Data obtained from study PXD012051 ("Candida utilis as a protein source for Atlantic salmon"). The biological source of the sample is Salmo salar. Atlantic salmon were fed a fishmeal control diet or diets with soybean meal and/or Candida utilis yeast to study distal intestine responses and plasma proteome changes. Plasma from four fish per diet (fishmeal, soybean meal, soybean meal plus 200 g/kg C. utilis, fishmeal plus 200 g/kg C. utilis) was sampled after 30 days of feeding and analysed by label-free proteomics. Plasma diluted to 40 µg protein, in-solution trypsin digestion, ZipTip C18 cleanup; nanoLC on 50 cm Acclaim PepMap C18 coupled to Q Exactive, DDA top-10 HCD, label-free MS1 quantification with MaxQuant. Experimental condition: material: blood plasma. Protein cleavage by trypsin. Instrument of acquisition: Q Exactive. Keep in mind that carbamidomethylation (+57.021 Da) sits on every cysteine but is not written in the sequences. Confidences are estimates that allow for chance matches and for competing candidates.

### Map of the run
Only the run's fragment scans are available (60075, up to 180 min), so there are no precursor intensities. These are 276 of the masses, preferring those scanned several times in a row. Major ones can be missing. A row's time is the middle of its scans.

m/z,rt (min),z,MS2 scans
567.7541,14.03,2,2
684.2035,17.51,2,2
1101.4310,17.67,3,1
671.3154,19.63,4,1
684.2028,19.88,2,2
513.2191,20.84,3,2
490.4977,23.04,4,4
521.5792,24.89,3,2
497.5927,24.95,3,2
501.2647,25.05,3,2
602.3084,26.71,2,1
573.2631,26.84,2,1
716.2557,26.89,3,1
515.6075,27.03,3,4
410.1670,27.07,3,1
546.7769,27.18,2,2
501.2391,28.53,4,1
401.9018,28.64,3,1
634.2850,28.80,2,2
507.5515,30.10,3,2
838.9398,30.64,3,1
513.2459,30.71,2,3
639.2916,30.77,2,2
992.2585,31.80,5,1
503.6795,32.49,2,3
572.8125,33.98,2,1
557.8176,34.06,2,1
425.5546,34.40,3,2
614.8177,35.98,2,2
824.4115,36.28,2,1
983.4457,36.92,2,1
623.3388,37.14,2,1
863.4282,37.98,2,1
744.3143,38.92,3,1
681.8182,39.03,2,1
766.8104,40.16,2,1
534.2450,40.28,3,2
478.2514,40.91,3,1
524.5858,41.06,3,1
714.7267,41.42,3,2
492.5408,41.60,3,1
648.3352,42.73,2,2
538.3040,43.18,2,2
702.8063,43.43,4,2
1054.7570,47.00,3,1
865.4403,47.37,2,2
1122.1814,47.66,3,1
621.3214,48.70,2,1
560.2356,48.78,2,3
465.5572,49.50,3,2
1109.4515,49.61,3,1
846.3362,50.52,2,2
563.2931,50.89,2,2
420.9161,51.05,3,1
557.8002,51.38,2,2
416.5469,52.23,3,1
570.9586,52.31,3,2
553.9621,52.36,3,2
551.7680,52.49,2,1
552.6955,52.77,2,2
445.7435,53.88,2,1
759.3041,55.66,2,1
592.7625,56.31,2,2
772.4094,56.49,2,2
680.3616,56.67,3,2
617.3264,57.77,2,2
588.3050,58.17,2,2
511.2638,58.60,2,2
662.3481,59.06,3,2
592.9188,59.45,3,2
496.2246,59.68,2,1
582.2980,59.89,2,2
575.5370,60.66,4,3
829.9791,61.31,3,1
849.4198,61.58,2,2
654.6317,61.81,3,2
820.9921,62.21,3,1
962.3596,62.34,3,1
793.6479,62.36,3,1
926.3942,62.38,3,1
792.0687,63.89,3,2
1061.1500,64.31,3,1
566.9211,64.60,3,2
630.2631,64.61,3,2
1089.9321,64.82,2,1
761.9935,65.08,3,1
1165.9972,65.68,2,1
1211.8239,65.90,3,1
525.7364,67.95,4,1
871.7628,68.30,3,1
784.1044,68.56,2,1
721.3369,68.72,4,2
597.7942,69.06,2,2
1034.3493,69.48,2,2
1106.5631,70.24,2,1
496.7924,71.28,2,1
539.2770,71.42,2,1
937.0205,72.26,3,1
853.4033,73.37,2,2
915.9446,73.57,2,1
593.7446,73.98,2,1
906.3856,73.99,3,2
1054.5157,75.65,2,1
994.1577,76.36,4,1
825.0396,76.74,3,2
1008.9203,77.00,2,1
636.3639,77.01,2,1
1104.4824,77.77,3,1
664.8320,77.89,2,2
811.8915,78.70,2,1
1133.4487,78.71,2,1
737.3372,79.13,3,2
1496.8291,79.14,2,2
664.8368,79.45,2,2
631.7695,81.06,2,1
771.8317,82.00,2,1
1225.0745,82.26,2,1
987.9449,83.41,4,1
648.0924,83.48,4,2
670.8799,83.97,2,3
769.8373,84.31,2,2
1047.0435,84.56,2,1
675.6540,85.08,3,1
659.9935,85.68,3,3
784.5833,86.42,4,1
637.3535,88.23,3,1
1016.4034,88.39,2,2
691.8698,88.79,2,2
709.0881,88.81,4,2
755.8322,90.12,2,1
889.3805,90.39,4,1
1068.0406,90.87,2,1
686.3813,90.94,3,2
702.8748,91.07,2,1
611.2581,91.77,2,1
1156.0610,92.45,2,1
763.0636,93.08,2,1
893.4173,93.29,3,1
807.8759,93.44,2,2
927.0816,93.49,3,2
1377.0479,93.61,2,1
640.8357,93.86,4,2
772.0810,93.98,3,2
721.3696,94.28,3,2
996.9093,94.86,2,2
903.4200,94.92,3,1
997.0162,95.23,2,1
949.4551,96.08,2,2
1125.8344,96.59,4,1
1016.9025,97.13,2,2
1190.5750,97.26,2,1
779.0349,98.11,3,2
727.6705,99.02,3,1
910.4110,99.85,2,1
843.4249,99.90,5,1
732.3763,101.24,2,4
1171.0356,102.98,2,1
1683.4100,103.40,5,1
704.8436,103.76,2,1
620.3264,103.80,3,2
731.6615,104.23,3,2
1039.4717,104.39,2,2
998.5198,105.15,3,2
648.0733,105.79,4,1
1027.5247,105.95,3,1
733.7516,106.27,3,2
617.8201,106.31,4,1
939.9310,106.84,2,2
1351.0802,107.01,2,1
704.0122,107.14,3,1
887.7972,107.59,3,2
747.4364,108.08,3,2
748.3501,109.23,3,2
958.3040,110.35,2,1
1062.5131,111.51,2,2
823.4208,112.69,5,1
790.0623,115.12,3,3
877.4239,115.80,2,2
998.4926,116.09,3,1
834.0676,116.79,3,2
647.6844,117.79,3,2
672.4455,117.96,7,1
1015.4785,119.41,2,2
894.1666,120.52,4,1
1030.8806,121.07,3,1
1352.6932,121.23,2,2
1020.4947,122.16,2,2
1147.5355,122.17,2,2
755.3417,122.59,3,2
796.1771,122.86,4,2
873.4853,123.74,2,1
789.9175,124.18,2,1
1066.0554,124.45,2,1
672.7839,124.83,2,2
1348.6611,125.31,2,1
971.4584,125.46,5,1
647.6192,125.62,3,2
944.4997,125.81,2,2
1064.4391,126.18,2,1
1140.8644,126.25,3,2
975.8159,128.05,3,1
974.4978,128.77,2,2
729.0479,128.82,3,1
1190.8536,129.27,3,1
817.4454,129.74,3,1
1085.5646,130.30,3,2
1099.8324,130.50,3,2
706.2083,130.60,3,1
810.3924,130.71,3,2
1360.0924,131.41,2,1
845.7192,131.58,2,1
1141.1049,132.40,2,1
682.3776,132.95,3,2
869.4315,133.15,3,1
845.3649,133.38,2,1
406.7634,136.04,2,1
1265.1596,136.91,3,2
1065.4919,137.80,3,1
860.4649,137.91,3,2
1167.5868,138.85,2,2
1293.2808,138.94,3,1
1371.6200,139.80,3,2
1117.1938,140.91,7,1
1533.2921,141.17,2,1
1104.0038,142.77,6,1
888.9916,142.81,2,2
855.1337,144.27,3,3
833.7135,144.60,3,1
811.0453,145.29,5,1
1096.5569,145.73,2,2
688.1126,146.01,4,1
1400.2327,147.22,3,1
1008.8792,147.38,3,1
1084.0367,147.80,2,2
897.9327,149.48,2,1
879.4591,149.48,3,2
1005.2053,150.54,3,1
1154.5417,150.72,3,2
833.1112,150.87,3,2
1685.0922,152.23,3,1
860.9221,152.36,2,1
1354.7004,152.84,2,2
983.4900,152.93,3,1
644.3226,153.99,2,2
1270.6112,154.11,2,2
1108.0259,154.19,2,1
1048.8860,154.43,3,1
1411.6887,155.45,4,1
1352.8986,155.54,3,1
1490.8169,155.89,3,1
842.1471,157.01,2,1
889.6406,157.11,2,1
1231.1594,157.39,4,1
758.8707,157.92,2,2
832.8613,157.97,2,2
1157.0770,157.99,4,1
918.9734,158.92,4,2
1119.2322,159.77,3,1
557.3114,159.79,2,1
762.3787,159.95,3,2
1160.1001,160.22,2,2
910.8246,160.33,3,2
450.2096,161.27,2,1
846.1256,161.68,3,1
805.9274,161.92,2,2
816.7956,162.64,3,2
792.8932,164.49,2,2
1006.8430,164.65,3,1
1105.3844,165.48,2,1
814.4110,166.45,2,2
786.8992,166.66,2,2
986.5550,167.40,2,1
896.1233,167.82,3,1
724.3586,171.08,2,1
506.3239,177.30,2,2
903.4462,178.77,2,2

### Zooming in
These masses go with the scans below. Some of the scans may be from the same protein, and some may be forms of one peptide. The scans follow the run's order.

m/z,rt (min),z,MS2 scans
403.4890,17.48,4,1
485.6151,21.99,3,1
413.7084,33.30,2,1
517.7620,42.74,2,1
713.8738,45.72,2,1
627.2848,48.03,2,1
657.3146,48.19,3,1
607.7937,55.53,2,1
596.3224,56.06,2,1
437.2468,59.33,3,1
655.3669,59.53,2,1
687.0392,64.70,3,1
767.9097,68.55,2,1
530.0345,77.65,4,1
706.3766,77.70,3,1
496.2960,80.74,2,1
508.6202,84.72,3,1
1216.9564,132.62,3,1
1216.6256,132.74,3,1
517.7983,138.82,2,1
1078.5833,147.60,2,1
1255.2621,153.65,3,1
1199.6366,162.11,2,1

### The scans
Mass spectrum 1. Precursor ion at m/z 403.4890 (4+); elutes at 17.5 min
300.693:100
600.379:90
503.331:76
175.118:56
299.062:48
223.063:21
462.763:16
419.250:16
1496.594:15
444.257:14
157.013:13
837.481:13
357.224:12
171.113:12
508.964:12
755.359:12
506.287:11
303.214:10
Assignments: [(175.12, "y1"), (303.21, "y2"), (503.33, "y4"), (600.38, "y5"), (300.69, "y5(2+)"), (444.26, "b4"), (506.29, "b9(2+)"), (357.22, "internal SLR")]
Candidate: SSLRPLKNDPTVKR (strong, 90%)
Source protein: Alpha-2-macroglobulin isoform X1 (LOC106612540, A0ABM3FAX4)

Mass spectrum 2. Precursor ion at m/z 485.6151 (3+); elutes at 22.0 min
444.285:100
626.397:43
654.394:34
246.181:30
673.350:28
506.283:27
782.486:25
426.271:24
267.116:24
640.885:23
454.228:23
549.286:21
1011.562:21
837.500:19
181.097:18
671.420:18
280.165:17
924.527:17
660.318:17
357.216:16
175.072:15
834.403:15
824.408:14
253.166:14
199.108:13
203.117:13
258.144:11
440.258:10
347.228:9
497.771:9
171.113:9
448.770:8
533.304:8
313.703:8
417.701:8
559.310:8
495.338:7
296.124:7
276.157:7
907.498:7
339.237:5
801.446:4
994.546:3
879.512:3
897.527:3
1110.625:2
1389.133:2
Compared with scan 1, the neutral mass is about 156.10 Da lighter. Shared peaks include scan 1's b9(2+). Shifted by that mass: that scan's y4 to 347.23 (y3 here), y5 to 444.29 (y4 here).
Assignments: [(246.18, "y2"), (347.23, "y3"), (444.29, "y4"), (559.31, "y5"), (673.35, "y6"), (801.45, "y7"), (640.89, "y11(2+)"), (175.07, "b2"), (654.39, "b6"), (782.49, "b7"), (448.77, "b8(2+)"), (1011.56, "b9"), (506.28, "b9(2+)"), (426.27, "y4-H2O"), (879.51, "b8-NH3"), (440.26, "b8-NH3(2+)"), (497.77, "b9-NH3(2+)"), (626.40, "a6"), (171.11, "internal PT-CO"), (181.10, "internal PT-H2O"), (199.11, "internal PT"), (339.24, "internal PLK"), (495.34, "internal RPLK")]
Candidate: SSLRPLKNDPTVK (very strong, 99%)
Source protein: Alpha-2-macroglobulin isoform X1 (LOC106612540, A0ABM3FAX4)

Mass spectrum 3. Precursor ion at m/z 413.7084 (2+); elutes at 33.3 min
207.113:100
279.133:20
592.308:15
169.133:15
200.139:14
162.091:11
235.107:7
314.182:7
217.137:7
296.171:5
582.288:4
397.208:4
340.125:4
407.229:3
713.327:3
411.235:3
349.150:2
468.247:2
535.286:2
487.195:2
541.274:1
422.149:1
Assignments: [(279.13, "y2"), (407.23, "y3"), (535.29, "y5"), (592.31, "y6"), (235.11, "b2"), (349.15, "b4"), (207.11, "a2"), (200.14, "internal AK"), (314.18, "internal GGAK")]
Candidate: SFGGAKPY (very strong, 99%)
Source protein: Alpha-2-macroglobulin isoform X1 (LOC106612540, A0ABM3FAX4)

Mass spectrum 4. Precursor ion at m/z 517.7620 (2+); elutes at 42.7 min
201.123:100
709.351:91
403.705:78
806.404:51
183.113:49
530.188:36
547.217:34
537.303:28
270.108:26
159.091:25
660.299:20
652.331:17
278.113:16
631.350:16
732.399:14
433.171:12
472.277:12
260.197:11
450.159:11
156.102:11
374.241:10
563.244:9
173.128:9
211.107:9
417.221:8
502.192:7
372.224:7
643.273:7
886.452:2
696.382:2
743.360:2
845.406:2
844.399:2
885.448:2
Assignments: [(260.20, "y2"), (374.24, "y3"), (537.30, "y4"), (652.33, "y5"), (709.35, "y6"), (806.40, "y7"), (403.71, "y7(2+)"), (211.11, "b2-H2O"), (643.27, "b6-H2O"), (201.12, "a2"), (270.11, "internal PGD"), (278.11, "internal YN"), (433.17, "internal PGDY"), (450.16, "internal GDYN"), (547.22, "internal PGDYN"), (660.30, "internal PGDYNI")]
Candidate: EVPGDYNIK (very strong, 99%)
Source protein: Alpha-2-macroglobulin isoform X1 (LOC106612540, A0ABM3FAX4)

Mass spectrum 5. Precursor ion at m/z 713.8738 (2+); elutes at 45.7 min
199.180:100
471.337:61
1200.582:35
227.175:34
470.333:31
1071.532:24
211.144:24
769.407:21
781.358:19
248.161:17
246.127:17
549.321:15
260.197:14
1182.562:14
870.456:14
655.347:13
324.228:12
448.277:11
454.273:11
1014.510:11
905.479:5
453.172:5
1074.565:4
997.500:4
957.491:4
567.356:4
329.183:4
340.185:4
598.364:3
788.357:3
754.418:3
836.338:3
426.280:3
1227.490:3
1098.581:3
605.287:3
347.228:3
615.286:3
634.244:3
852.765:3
Assignments: [(248.16, "y2"), (347.23, "y3"), (448.28, "y4"), (549.32, "y5"), (769.41, "y7"), (870.46, "y8"), (957.49, "y9"), (1014.51, "y10"), (1071.53, "y11"), (1200.58, "y12"), (227.18, "b2"), (1182.56, "y12-H2O"), (199.18, "a2")]
Candidate: LIEGGSTGYTTVTK (very strong, 99%)
Source protein: Periostin isoform X1 (postna, A0ABM3CHZ7)

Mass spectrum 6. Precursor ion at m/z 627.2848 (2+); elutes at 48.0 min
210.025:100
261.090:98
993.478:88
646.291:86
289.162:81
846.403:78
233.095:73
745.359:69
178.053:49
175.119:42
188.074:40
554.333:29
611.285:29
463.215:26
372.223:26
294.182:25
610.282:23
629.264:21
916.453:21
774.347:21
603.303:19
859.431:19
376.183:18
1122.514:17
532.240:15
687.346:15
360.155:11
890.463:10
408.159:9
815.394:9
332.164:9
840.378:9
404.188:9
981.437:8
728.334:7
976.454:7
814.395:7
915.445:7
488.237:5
Assignments: [(175.12, "y1"), (289.16, "y2"), (404.19, "y3"), (646.29, "y5"), (745.36, "y6"), (846.40, "y7"), (993.48, "y8"), (1122.51, "y9"), (261.09, "b2"), (408.16, "b3"), (629.26, "y5-NH3"), (728.33, "y6-NH3"), (976.45, "y8-NH3"), (488.24, "y8-H2O(2+)"), (233.10, "a2")]
Candidate: MEFTVNQN[Deamidated]NR (moderate, 80%) / MEFTVNQNN[Deamidated]R (very weak, 15%)
These differ only in where the modification sits.
Source protein: Alpha-2-macroglobulin isoform X1 (LOC106612540, A0ABM3FAX4)

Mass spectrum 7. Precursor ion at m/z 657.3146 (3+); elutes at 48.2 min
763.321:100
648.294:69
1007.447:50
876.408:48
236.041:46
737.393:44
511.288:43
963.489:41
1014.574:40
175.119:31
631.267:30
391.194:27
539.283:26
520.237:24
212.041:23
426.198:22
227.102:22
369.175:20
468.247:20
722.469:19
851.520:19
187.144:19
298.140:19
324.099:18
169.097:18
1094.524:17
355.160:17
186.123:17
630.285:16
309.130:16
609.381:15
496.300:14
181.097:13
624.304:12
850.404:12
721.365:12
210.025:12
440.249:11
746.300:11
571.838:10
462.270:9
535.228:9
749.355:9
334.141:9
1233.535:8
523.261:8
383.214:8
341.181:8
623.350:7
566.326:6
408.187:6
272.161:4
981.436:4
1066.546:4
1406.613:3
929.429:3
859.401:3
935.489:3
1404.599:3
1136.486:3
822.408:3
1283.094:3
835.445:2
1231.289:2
Assignments: [(175.12, "y1"), (391.19, "y3"), (520.24, "y4"), (648.29, "y5"), (763.32, "y6"), (876.41, "y7"), (1007.45, "y8"), (1136.49, "y9"), (1233.54, "y10"), (1404.60, "y12"), (566.33, "b5"), (623.35, "b6"), (737.39, "b7"), (963.49, "b9"), (1094.52, "b10"), (630.29, "y5-H2O"), (631.27, "y5-NH3"), (746.30, "y6-NH3"), (187.14, "a2"), (935.49, "a9"), (227.10, "internal PE"), (309.13, "internal HGN")]
Candidate: ITTIHGNPEMIDQESER (very strong, 99%)
Source protein: Periostin isoform X1 (postna, A0ABM3CHZ7)

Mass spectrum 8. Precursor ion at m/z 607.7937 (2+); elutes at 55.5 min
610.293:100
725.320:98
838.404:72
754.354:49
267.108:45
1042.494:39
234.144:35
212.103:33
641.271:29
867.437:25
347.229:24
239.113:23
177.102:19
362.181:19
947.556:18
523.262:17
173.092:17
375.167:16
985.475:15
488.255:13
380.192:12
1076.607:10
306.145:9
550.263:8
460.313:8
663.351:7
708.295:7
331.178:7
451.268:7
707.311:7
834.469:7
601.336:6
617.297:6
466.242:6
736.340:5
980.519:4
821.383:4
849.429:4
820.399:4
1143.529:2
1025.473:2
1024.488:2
Assignments: [(466.24, "y3"), (523.26, "y4"), (610.29, "y5"), (725.32, "y6"), (838.40, "y7"), (985.48, "y8"), (1042.49, "y9"), (173.09, "b2"), (707.31, "y6-H2O"), (708.30, "y6-NH3"), (820.40, "y7-H2O"), (821.38, "y7-NH3"), (1024.49, "y9-H2O"), (1025.47, "y9-NH3"), (212.10, "b3-H2O"), (306.15, "internal TGF")]
Candidate: ATGFLDSGYQR (very strong, 99%)
Source protein: Alpha-2-macroglobulin isoform X1 (LOC106612540, A0ABM3FAX4)
Likely co-fragmented peptide: HEITCLILSK [z=2] - y2 234.14, b2 267.11, y3 347.23, b3 380.19, y4 460.31, b5 641.27, b6 754.35, y7 834.47, b7 867.44, y8 947.56, b8 980.52, y9 1076.61

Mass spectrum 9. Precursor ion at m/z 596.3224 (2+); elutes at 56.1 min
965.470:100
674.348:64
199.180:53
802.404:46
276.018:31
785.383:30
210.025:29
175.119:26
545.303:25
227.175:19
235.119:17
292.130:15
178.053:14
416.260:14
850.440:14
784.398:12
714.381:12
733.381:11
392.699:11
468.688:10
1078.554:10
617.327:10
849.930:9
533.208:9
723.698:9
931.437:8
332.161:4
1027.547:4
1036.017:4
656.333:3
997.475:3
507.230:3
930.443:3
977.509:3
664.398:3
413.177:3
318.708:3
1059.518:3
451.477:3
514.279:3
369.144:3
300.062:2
Assignments: [(175.12, "y1"), (416.26, "y3"), (545.30, "y4"), (674.35, "y5"), (802.40, "y6"), (965.47, "y7"), (1078.55, "y8"), (227.18, "b2"), (656.33, "y5-H2O"), (784.40, "y6-H2O"), (785.38, "y6-NH3"), (392.70, "y6-H2O(2+)"), (199.18, "a2"), (292.13, "internal YQ")]
Candidate: LLYQEEQLR (very strong, 99%)
Source protein: Alpha-2-macroglobulin isoform X1 (LOC106612540, A0ABM3FAX4)

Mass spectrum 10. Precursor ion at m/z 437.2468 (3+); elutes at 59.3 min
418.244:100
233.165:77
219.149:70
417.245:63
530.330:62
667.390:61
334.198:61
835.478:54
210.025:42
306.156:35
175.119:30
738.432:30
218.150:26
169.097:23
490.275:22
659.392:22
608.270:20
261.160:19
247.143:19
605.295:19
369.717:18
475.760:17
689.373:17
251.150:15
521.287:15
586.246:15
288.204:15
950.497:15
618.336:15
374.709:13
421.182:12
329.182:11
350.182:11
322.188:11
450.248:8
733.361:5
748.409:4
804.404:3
Assignments: [(218.15, "y2"), (417.25, "y4"), (530.33, "y5"), (667.39, "y6"), (334.20, "y6(2+)"), (738.43, "y7"), (369.72, "y7(2+)"), (835.48, "y8"), (418.24, "y8(2+)"), (950.50, "y9"), (475.76, "y9(2+)"), (261.16, "b2"), (329.18, "y3-NH3"), (233.17, "a2"), (169.10, "internal PA"), (219.15, "internal FV-CO"), (247.14, "internal FV"), (251.15, "internal HI"), (306.16, "internal PAH"), (322.19, "internal AHI"), (421.18, "internal DPAH"), (450.25, "internal HIAQ"), (490.28, "internal PAHIA"), (618.34, "internal PAHIAQ")]
Candidate: IFVDPAHIAQAK (very strong, 99%)
Source protein: Alpha-2-macroglobulin isoform X1 (LOC106612540, A0ABM3FAX4)

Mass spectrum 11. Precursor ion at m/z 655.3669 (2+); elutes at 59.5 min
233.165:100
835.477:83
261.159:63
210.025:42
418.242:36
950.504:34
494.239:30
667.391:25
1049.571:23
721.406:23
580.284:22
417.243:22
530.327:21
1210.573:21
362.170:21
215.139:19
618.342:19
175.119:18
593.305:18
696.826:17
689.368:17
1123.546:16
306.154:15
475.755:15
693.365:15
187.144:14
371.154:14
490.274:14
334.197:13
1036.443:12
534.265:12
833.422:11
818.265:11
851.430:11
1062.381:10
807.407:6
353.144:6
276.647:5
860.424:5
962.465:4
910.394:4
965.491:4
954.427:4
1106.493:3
The same neutral mass as scan 10, at another charge and at about the same time. Shared peaks include that scan's y4, y5, y6, y6(2+), y8, y8(2+), y9 and y9(2+).
Assignments: [(417.24, "y4"), (530.33, "y5"), (667.39, "y6"), (334.20, "y6(2+)"), (835.48, "y8"), (418.24, "y8(2+)"), (950.50, "y9"), (475.76, "y9(2+)"), (1049.57, "y10"), (261.16, "b2"), (233.17, "a2"), (306.15, "internal PAH"), (362.17, "internal FVD"), (490.27, "internal PAHIA")]
Candidate: IFVDPAHIAQAK (very strong, 99%)
Source protein: Alpha-2-macroglobulin isoform X1 (LOC106612540, A0ABM3FAX4)

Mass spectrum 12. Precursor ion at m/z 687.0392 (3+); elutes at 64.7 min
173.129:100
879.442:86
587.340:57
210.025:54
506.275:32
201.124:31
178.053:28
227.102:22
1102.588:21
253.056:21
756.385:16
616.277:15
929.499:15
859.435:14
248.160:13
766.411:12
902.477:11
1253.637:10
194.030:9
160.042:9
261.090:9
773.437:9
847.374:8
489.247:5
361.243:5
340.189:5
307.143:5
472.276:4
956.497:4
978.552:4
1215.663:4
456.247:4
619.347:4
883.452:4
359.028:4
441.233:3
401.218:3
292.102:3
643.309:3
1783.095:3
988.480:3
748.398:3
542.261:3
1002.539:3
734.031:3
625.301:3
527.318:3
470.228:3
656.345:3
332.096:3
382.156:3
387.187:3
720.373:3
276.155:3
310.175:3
Assignments: [(248.16, "y2"), (361.24, "y3"), (587.34, "y5"), (773.44, "y7"), (902.48, "y8"), (1102.59, "y10"), (1215.66, "y11"), (929.50, "y17(2+)"), (201.12, "b2"), (956.50, "b9"), (472.28, "y4-H2O"), (173.13, "a2"), (441.23, "internal PEIT")]
Candidate: TVTTTTTHITVESVPEITK as its M+1 isotope (strong, 90%)
Source protein: Periostin isoform X1 (postna, A0ABM3CHZ7)

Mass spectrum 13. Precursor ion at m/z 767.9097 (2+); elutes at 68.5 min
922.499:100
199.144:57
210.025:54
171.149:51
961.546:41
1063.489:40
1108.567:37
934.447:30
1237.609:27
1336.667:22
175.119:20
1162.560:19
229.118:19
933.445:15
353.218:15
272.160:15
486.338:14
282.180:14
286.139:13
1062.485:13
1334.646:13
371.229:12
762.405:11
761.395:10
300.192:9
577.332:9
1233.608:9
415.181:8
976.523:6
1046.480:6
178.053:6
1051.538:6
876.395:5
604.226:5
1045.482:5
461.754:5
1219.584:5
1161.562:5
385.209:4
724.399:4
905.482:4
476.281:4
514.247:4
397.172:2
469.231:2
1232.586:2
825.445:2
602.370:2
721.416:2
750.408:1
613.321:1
Assignments: [(175.12, "y1"), (476.28, "y4"), (577.33, "y5"), (724.40, "y6"), (825.45, "y7"), (922.50, "y8"), (461.75, "y8(2+)"), (1051.54, "y9"), (1108.57, "y10"), (1237.61, "y11"), (1336.67, "y12"), (199.14, "b2"), (613.32, "b6"), (905.48, "y8-NH3"), (1219.58, "y11-H2O"), (171.15, "a2"), (229.12, "internal VE"), (286.14, "internal VEG"), (385.21, "internal VVEG"), (415.18, "internal VEGE")]
Candidate: VVVEGEPTFTTVTR (very strong, 99%)
Source protein: Periostin isoform X1 (postna, A0ABM3CHZ7)
Likely co-fragmented peptide: VVTAVEGDCDVVLR [z=2] - b3 300.19, b4 371.23, y4 486.34, y6 761.40, y8 933.45, y9 1062.49, y10 1161.56

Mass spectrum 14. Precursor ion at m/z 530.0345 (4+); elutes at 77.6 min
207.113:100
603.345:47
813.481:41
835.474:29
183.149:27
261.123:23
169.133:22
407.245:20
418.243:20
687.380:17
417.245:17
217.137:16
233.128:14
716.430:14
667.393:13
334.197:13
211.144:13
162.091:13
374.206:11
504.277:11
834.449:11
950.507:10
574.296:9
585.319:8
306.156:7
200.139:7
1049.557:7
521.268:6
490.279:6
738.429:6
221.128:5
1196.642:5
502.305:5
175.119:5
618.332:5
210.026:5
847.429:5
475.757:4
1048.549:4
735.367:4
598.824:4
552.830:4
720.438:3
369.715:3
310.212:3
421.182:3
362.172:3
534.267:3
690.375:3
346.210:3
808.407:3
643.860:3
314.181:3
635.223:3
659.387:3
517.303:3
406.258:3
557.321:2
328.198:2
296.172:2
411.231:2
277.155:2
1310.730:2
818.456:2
Relative to scan 11, the neutral mass is about 807.39 Da heavier. Recurring here: scan 11's y4, y6, y6(2+), y8, y8(2+), y9, y9(2+) and y10.
Assignments: [(346.21, "y3"), (417.25, "y4"), (667.39, "y6"), (334.20, "y6(2+)"), (738.43, "y7"), (369.72, "y7(2+)"), (835.47, "y8"), (418.24, "y8(2+)"), (950.51, "y9"), (475.76, "y9(2+)"), (1049.56, "y10"), (1196.64, "y11"), (598.82, "y11(2+)"), (808.41, "b8"), (200.14, "y2-H2O"), (328.20, "y3-H2O"), (818.46, "y8-NH3"), (207.11, "a2"), (306.16, "internal PAH"), (314.18, "internal GGAK"), (362.17, "internal FVD"), (374.21, "internal PYI"), (421.18, "internal DPAH"), (490.28, "internal PAHIA"), (502.31, "internal KPYI"), (618.33, "internal PAHIAQ"), (735.37, "internal PYIFVD")]
Candidate: SFGGAKPYIFVDPAHIAQAK (strong, 90%)
Source protein: Alpha-2-macroglobulin isoform X1 (LOC106612540, A0ABM3FAX4)
Likely co-fragmented peptide: LMPIVETVR [z=2] - y1 175.12, y4 504.28, y5 603.35, y6 716.43, y7 813.48

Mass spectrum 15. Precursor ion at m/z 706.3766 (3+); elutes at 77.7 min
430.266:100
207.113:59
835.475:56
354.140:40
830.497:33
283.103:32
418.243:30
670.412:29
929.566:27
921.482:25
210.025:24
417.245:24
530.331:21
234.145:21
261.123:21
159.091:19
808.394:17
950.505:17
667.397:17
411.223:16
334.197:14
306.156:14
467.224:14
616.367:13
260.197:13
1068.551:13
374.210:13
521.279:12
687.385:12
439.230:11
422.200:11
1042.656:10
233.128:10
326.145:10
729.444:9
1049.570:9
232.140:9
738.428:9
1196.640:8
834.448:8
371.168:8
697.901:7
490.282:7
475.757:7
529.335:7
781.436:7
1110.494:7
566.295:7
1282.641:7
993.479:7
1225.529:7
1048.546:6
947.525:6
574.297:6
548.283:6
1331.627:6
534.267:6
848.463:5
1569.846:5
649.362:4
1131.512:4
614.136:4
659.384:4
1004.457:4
The same neutral mass as scan 14, at another charge and at about the same time. The peaks in common include that scan's y6(2+), y7, y8, y8(2+), y9, y9(2+), y10 and y11.
Assignments: [(417.25, "y4"), (530.33, "y5"), (667.40, "y6"), (334.20, "y6(2+)"), (738.43, "y7"), (835.48, "y8"), (418.24, "y8(2+)"), (950.51, "y9"), (475.76, "y9(2+)"), (1049.57, "y10"), (1196.64, "y11"), (1569.85, "y14"), (548.28, "b6"), (808.39, "b8"), (921.48, "b9"), (1068.55, "b10"), (1282.64, "b12"), (207.11, "a2"), (306.16, "internal PAH"), (374.21, "internal PYI"), (521.28, "internal PYIF")]
Candidate: SFGGAKPYIFVDPAHIAQAK (very strong, 99%)
Source protein: Alpha-2-macroglobulin isoform X1 (LOC106612540, A0ABM3FAX4)

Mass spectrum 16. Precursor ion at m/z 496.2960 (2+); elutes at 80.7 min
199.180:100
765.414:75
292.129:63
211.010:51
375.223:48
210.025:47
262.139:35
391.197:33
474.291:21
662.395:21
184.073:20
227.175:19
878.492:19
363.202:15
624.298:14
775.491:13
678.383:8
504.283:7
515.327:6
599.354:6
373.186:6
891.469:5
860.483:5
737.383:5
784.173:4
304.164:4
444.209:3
Assignments: [(262.14, "y2"), (375.22, "y3"), (474.29, "y4"), (678.38, "y6"), (765.41, "y7"), (878.49, "y8"), (227.18, "b2"), (860.48, "y8-H2O"), (599.35, "b6-H2O"), (199.18, "a2"), (292.13, "internal SGF"), (304.16, "internal GFV"), (391.20, "internal SGFV")]
Candidate: LLSGFVLDK (very strong, 99%)
Source protein: Alpha-2-macroglobulin isoform X1 (LOC106612540, A0ABM3FAX4)

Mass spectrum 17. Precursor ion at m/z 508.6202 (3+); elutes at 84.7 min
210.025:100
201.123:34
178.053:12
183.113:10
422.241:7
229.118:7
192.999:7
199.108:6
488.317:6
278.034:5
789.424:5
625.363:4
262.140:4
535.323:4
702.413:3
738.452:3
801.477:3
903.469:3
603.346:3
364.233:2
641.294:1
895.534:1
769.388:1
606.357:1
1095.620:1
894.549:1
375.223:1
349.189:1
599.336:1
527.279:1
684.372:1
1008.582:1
Assignments: [(262.14, "y2"), (375.22, "y3"), (488.32, "y4"), (625.36, "y5"), (738.45, "y6"), (894.55, "y8"), (1008.58, "y9"), (1095.62, "y10"), (229.12, "b2"), (201.12, "a2"), (364.23, "internal IHL")]
Candidate: DIVTSNGVIHLIDK (very strong, 99%)
Source protein: Periostin isoform X1 (postna, A0ABM3CHZ7)

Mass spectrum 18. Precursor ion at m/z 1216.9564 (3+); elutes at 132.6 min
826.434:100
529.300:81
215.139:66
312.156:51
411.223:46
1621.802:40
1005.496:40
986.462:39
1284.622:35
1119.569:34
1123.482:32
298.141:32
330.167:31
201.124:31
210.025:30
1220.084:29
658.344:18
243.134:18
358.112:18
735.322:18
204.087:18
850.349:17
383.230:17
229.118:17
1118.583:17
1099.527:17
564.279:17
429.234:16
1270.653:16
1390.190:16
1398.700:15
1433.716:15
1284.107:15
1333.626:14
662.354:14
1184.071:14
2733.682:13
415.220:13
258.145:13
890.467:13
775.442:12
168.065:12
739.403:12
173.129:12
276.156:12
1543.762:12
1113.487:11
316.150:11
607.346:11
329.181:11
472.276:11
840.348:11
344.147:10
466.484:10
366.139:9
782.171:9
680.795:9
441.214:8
Assignments: [(276.16, "y2"), (472.28, "y4"), (529.30, "y5"), (658.34, "y6"), (826.43, "y8"), (986.46, "y9"), (1398.70, "y13"), (1184.07, "y22(2+)"), (1284.11, "y24(2+)"), (1333.63, "y25(2+)"), (1390.19, "y26(2+)"), (229.12, "b2"), (330.17, "b3"), (429.23, "b4"), (258.15, "y2-H2O"), (312.16, "b3-H2O"), (411.22, "b4-H2O"), (739.40, "b7-H2O"), (201.12, "a2"), (215.14, "internal TL"), (298.14, "internal PAE"), (316.15, "internal DTV"), (329.18, "internal VQT"), (415.22, "internal DTVV")]
Candidate: IDTVVQTLLVEAEGTQETVSHN[Deamidated]ALLCPAEGPVEK (weak, 50%) / IDTVVQTLLVEAEGTQ[Deamidated]ETVSHNALLCPAEGPVEK (very weak, 30%)
These differ only in where the modification sits.
Source protein: Alpha-2-macroglobulin isoform X1 (LOC106612540, A0ABM3FAX4), if the peptide is right

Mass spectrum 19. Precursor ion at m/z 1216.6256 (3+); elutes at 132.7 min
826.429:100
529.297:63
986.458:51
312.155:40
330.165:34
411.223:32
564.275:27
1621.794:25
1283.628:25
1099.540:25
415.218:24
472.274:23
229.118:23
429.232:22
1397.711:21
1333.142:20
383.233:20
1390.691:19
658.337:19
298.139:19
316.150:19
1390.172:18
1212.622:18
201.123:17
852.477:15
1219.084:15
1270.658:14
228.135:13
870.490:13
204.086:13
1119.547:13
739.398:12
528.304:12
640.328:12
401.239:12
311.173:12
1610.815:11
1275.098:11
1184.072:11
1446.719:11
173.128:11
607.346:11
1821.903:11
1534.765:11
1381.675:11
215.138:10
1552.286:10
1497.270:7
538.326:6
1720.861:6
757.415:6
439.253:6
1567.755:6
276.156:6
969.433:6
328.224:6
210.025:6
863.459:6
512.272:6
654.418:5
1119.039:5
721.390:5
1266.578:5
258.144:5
Assignments: [(276.16, "y2"), (472.27, "y4"), (529.30, "y5"), (658.34, "y6"), (826.43, "y8"), (986.46, "y9"), (1099.54, "y10"), (1212.62, "y11"), (1397.71, "y13"), (1534.77, "y14"), (1621.79, "y15"), (1720.86, "y16"), (1821.90, "y17"), (1119.04, "y21(2+)"), (1219.08, "y23(2+)"), (1333.14, "y25(2+)"), (229.12, "b2"), (330.17, "b3"), (429.23, "b4"), (528.30, "b5"), (757.42, "b7"), (870.49, "b8"), (258.14, "y2-H2O"), (512.27, "y5-NH3"), (640.33, "y6-H2O"), (969.43, "y9-NH3"), (1275.10, "y24-NH3(2+)"), (312.16, "b3-H2O"), (411.22, "b4-H2O"), (739.40, "b7-H2O"), (852.48, "b8-H2O"), (201.12, "a2"), (401.24, "a4"), (215.14, "internal TL"), (228.14, "internal VQ"), (298.14, "internal PAE"), (316.15, "internal DTV"), (328.22, "internal TLL"), (415.22, "internal DTVV"), (1119.55, "y21(2+)+i")]
Candidate: IDTVVQTLLVEAEGTQETVSHNALLCPAEGPVEK (very strong, 99%)
Source protein: Alpha-2-macroglobulin isoform X1 (LOC106612540, A0ABM3FAX4)

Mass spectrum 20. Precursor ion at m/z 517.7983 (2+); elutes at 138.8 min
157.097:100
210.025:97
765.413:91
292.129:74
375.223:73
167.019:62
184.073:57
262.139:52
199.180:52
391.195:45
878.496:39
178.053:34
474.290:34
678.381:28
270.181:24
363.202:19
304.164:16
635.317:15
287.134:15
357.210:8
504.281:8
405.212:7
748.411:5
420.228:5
Against scan 16, the neutral mass is about 43.00 Da heavier. Shared peaks include scan 16's y2, y3, y4, y6, y7 and y8. Moved by the same mass: that scan's b2 to 270.18.
Assignments: [(262.14, "y2"), (375.22, "y3"), (474.29, "y4"), (678.38, "y6"), (765.41, "y7"), (878.50, "y8"), (157.10, "b1"), (270.18, "b2"), (357.21, "b3"), (292.13, "internal SGF"), (304.16, "internal GFV"), (391.20, "internal SGFV"), (405.21, "internal LSGF")]
Candidate: [Carbamyl]-LLSGFVLDK (strong, 90%)
Source protein: Alpha-2-macroglobulin isoform X1 (LOC106612540, A0ABM3FAX4)

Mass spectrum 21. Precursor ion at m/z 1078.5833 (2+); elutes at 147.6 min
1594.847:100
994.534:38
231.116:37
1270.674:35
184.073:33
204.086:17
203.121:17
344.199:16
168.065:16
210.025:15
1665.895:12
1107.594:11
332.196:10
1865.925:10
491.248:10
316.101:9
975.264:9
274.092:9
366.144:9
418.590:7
Assignments: [(491.25, "y4"), (994.53, "y8"), (1107.59, "y9"), (1270.67, "y10"), (1594.85, "y13"), (231.12, "b2"), (344.20, "b3"), (1665.90, "b14"), (203.12, "a2"), (332.20, "internal LFA")]
Candidate: MVLFAPNIYILNYLQSTR (strong, 90%)
Source protein: Alpha-2-macroglobulin isoform X1 (LOC106612540, A0ABM3FAX4)

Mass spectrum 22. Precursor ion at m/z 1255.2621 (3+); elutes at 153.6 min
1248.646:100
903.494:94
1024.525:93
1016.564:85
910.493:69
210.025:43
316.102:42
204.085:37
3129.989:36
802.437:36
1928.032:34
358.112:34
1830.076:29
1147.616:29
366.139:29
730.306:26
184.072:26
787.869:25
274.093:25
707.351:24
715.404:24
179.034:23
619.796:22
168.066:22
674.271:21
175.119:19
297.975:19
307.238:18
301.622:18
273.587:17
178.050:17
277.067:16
Assignments: [(175.12, "y1"), (715.40, "y6"), (802.44, "y7"), (903.49, "y8"), (1016.56, "y9"), (1147.62, "y10"), (1248.65, "y11")]
Candidate: QEGSYTVFAPTDEAFDGLTEQDITMLTSDVNVLR as its M+1 isotope (weak, 60%)
Source protein: Periostin isoform X1 (postna, A0ABM3CHZ7), if the peptide is right

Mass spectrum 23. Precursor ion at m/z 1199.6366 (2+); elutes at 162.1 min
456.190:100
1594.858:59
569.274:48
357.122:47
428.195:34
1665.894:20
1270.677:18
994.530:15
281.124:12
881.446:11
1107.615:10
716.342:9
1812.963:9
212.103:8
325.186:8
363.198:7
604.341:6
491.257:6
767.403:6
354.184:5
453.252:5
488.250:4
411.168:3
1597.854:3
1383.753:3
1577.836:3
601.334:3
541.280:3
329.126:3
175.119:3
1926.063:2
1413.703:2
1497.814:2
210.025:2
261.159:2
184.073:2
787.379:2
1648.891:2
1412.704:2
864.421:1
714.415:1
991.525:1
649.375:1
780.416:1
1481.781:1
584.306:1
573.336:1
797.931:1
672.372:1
Relative to scan 21, the neutral mass is about 242.11 Da heavier. The peaks in common include scan 21's y4, y8, y9, y10 and y13.
Assignments: [(175.12, "y1"), (363.20, "y3"), (491.26, "y4"), (604.34, "y5"), (767.40, "y6"), (881.45, "y7"), (994.53, "y8"), (1107.62, "y9"), (1270.68, "y10"), (1383.75, "y11"), (1497.81, "y12"), (1594.86, "y13"), (797.93, "y13(2+)"), (1665.89, "y14"), (1812.96, "y15"), (864.42, "y7-NH3"), (1577.84, "y13-NH3"), (357.12, "b3-NH3"), (456.19, "b4-NH3"), (569.27, "b5-NH3"), (716.34, "b6-NH3"), (787.38, "b7-NH3"), (212.10, "internal PN"), (261.16, "internal LF"), (325.19, "internal PNI"), (488.25, "internal PNIY"), (601.33, "internal PNIYI"), (714.42, "internal PNIYIL")]
Candidate: QNMVLFAPNIYILNYLQSTR (very strong, 99%)
Source protein: Alpha-2-macroglobulin isoform X1 (LOC106612540, A0ABM3FAX4)

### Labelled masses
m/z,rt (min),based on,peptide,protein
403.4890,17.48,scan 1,SSLRPLKNDPTVKR,Alpha-2-macroglobulin isoform X1 (A0ABM3FAX4)
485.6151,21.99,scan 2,SSLRPLKNDPTVK,Alpha-2-macroglobulin isoform X1 (A0ABM3FAX4)
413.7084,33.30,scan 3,SFGGAKPY,Alpha-2-macroglobulin isoform X1 (A0ABM3FAX4)
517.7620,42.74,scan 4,EVPGDYNIK,Alpha-2-macroglobulin isoform X1 (A0ABM3FAX4)
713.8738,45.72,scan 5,LIEGGSTGYTTVTK,postna
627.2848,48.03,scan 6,MEFTVNQN[Deamidated]NR (site uncertain),Alpha-2-macroglobulin isoform X1 (A0ABM3FAX4)
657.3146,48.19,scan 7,ITTIHGNPEMIDQESER,postna
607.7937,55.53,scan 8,ATGFLDSGYQR,Alpha-2-macroglobulin isoform X1 (A0ABM3FAX4)
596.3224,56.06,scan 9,LLYQEEQLR,Alpha-2-macroglobulin isoform X1 (A0ABM3FAX4)
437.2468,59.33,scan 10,IFVDPAHIAQAK,Alpha-2-macroglobulin isoform X1 (A0ABM3FAX4)
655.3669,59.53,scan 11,IFVDPAHIAQAK,Alpha-2-macroglobulin isoform X1 (A0ABM3FAX4)
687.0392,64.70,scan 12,TVTTTTTHITVESVPEITK as its M+1 isotope,postna
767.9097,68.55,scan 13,VVVEGEPTFTTVTR,postna
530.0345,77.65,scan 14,SFGGAKPYIFVDPAHIAQAK,Alpha-2-macroglobulin isoform X1 (A0ABM3FAX4)
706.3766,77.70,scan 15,SFGGAKPYIFVDPAHIAQAK,Alpha-2-macroglobulin isoform X1 (A0ABM3FAX4)
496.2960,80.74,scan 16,LLSGFVLDK,Alpha-2-macroglobulin isoform X1 (A0ABM3FAX4)
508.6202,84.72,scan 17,DIVTSNGVIHLIDK,postna
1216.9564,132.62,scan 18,IDTVVQTLLVEAEGTQETVSHN[Deamidated]ALLCPAEGPVEK (uncertain),"Alpha-2-macroglobulin isoform X1 (A0ABM3FAX4), if the peptide is right"
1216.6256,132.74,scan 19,IDTVVQTLLVEAEGTQETVSHNALLCPAEGPVEK,Alpha-2-macroglobulin isoform X1 (A0ABM3FAX4)
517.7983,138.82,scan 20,[Carbamyl]-LLSGFVLDK,Alpha-2-macroglobulin isoform X1 (A0ABM3FAX4)
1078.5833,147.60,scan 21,MVLFAPNIYILNYLQSTR,Alpha-2-macroglobulin isoform X1 (A0ABM3FAX4)
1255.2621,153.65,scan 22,QEGSYTVFAPTDEAFDGLTEQDITMLTSDVNVLR as its M+1 isotope (uncertain),"postna, if the peptide is right"
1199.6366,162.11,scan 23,QNMVLFAPNIYILNYLQSTR,Alpha-2-macroglobulin isoform X1 (A0ABM3FAX4)

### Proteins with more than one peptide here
- Scans 1, 2, 3, 4, 6, 8, 9, 10, 11, 14, 15, 16, 19, 20, 21 and 23: 13 peptides of Alpha-2-macroglobulin isoform X1 (LOC106612540, A0ABM3FAX4). These scans cover residues 935-968, 1014-1033, 1043-1053, 1085-1104, 1310-1337 and 1404-1426 of its 1496 residues. Scan 18 may belong here too.
- Scans 5, 7, 12, 13 and 17: 5 peptides of Periostin isoform X1 (postna, A0ABM3CHZ7). These scans cover residues 350-363, 672-690, 756-769, 831-844 and 859-875 of its 945 residues. Scan 22 may belong here too.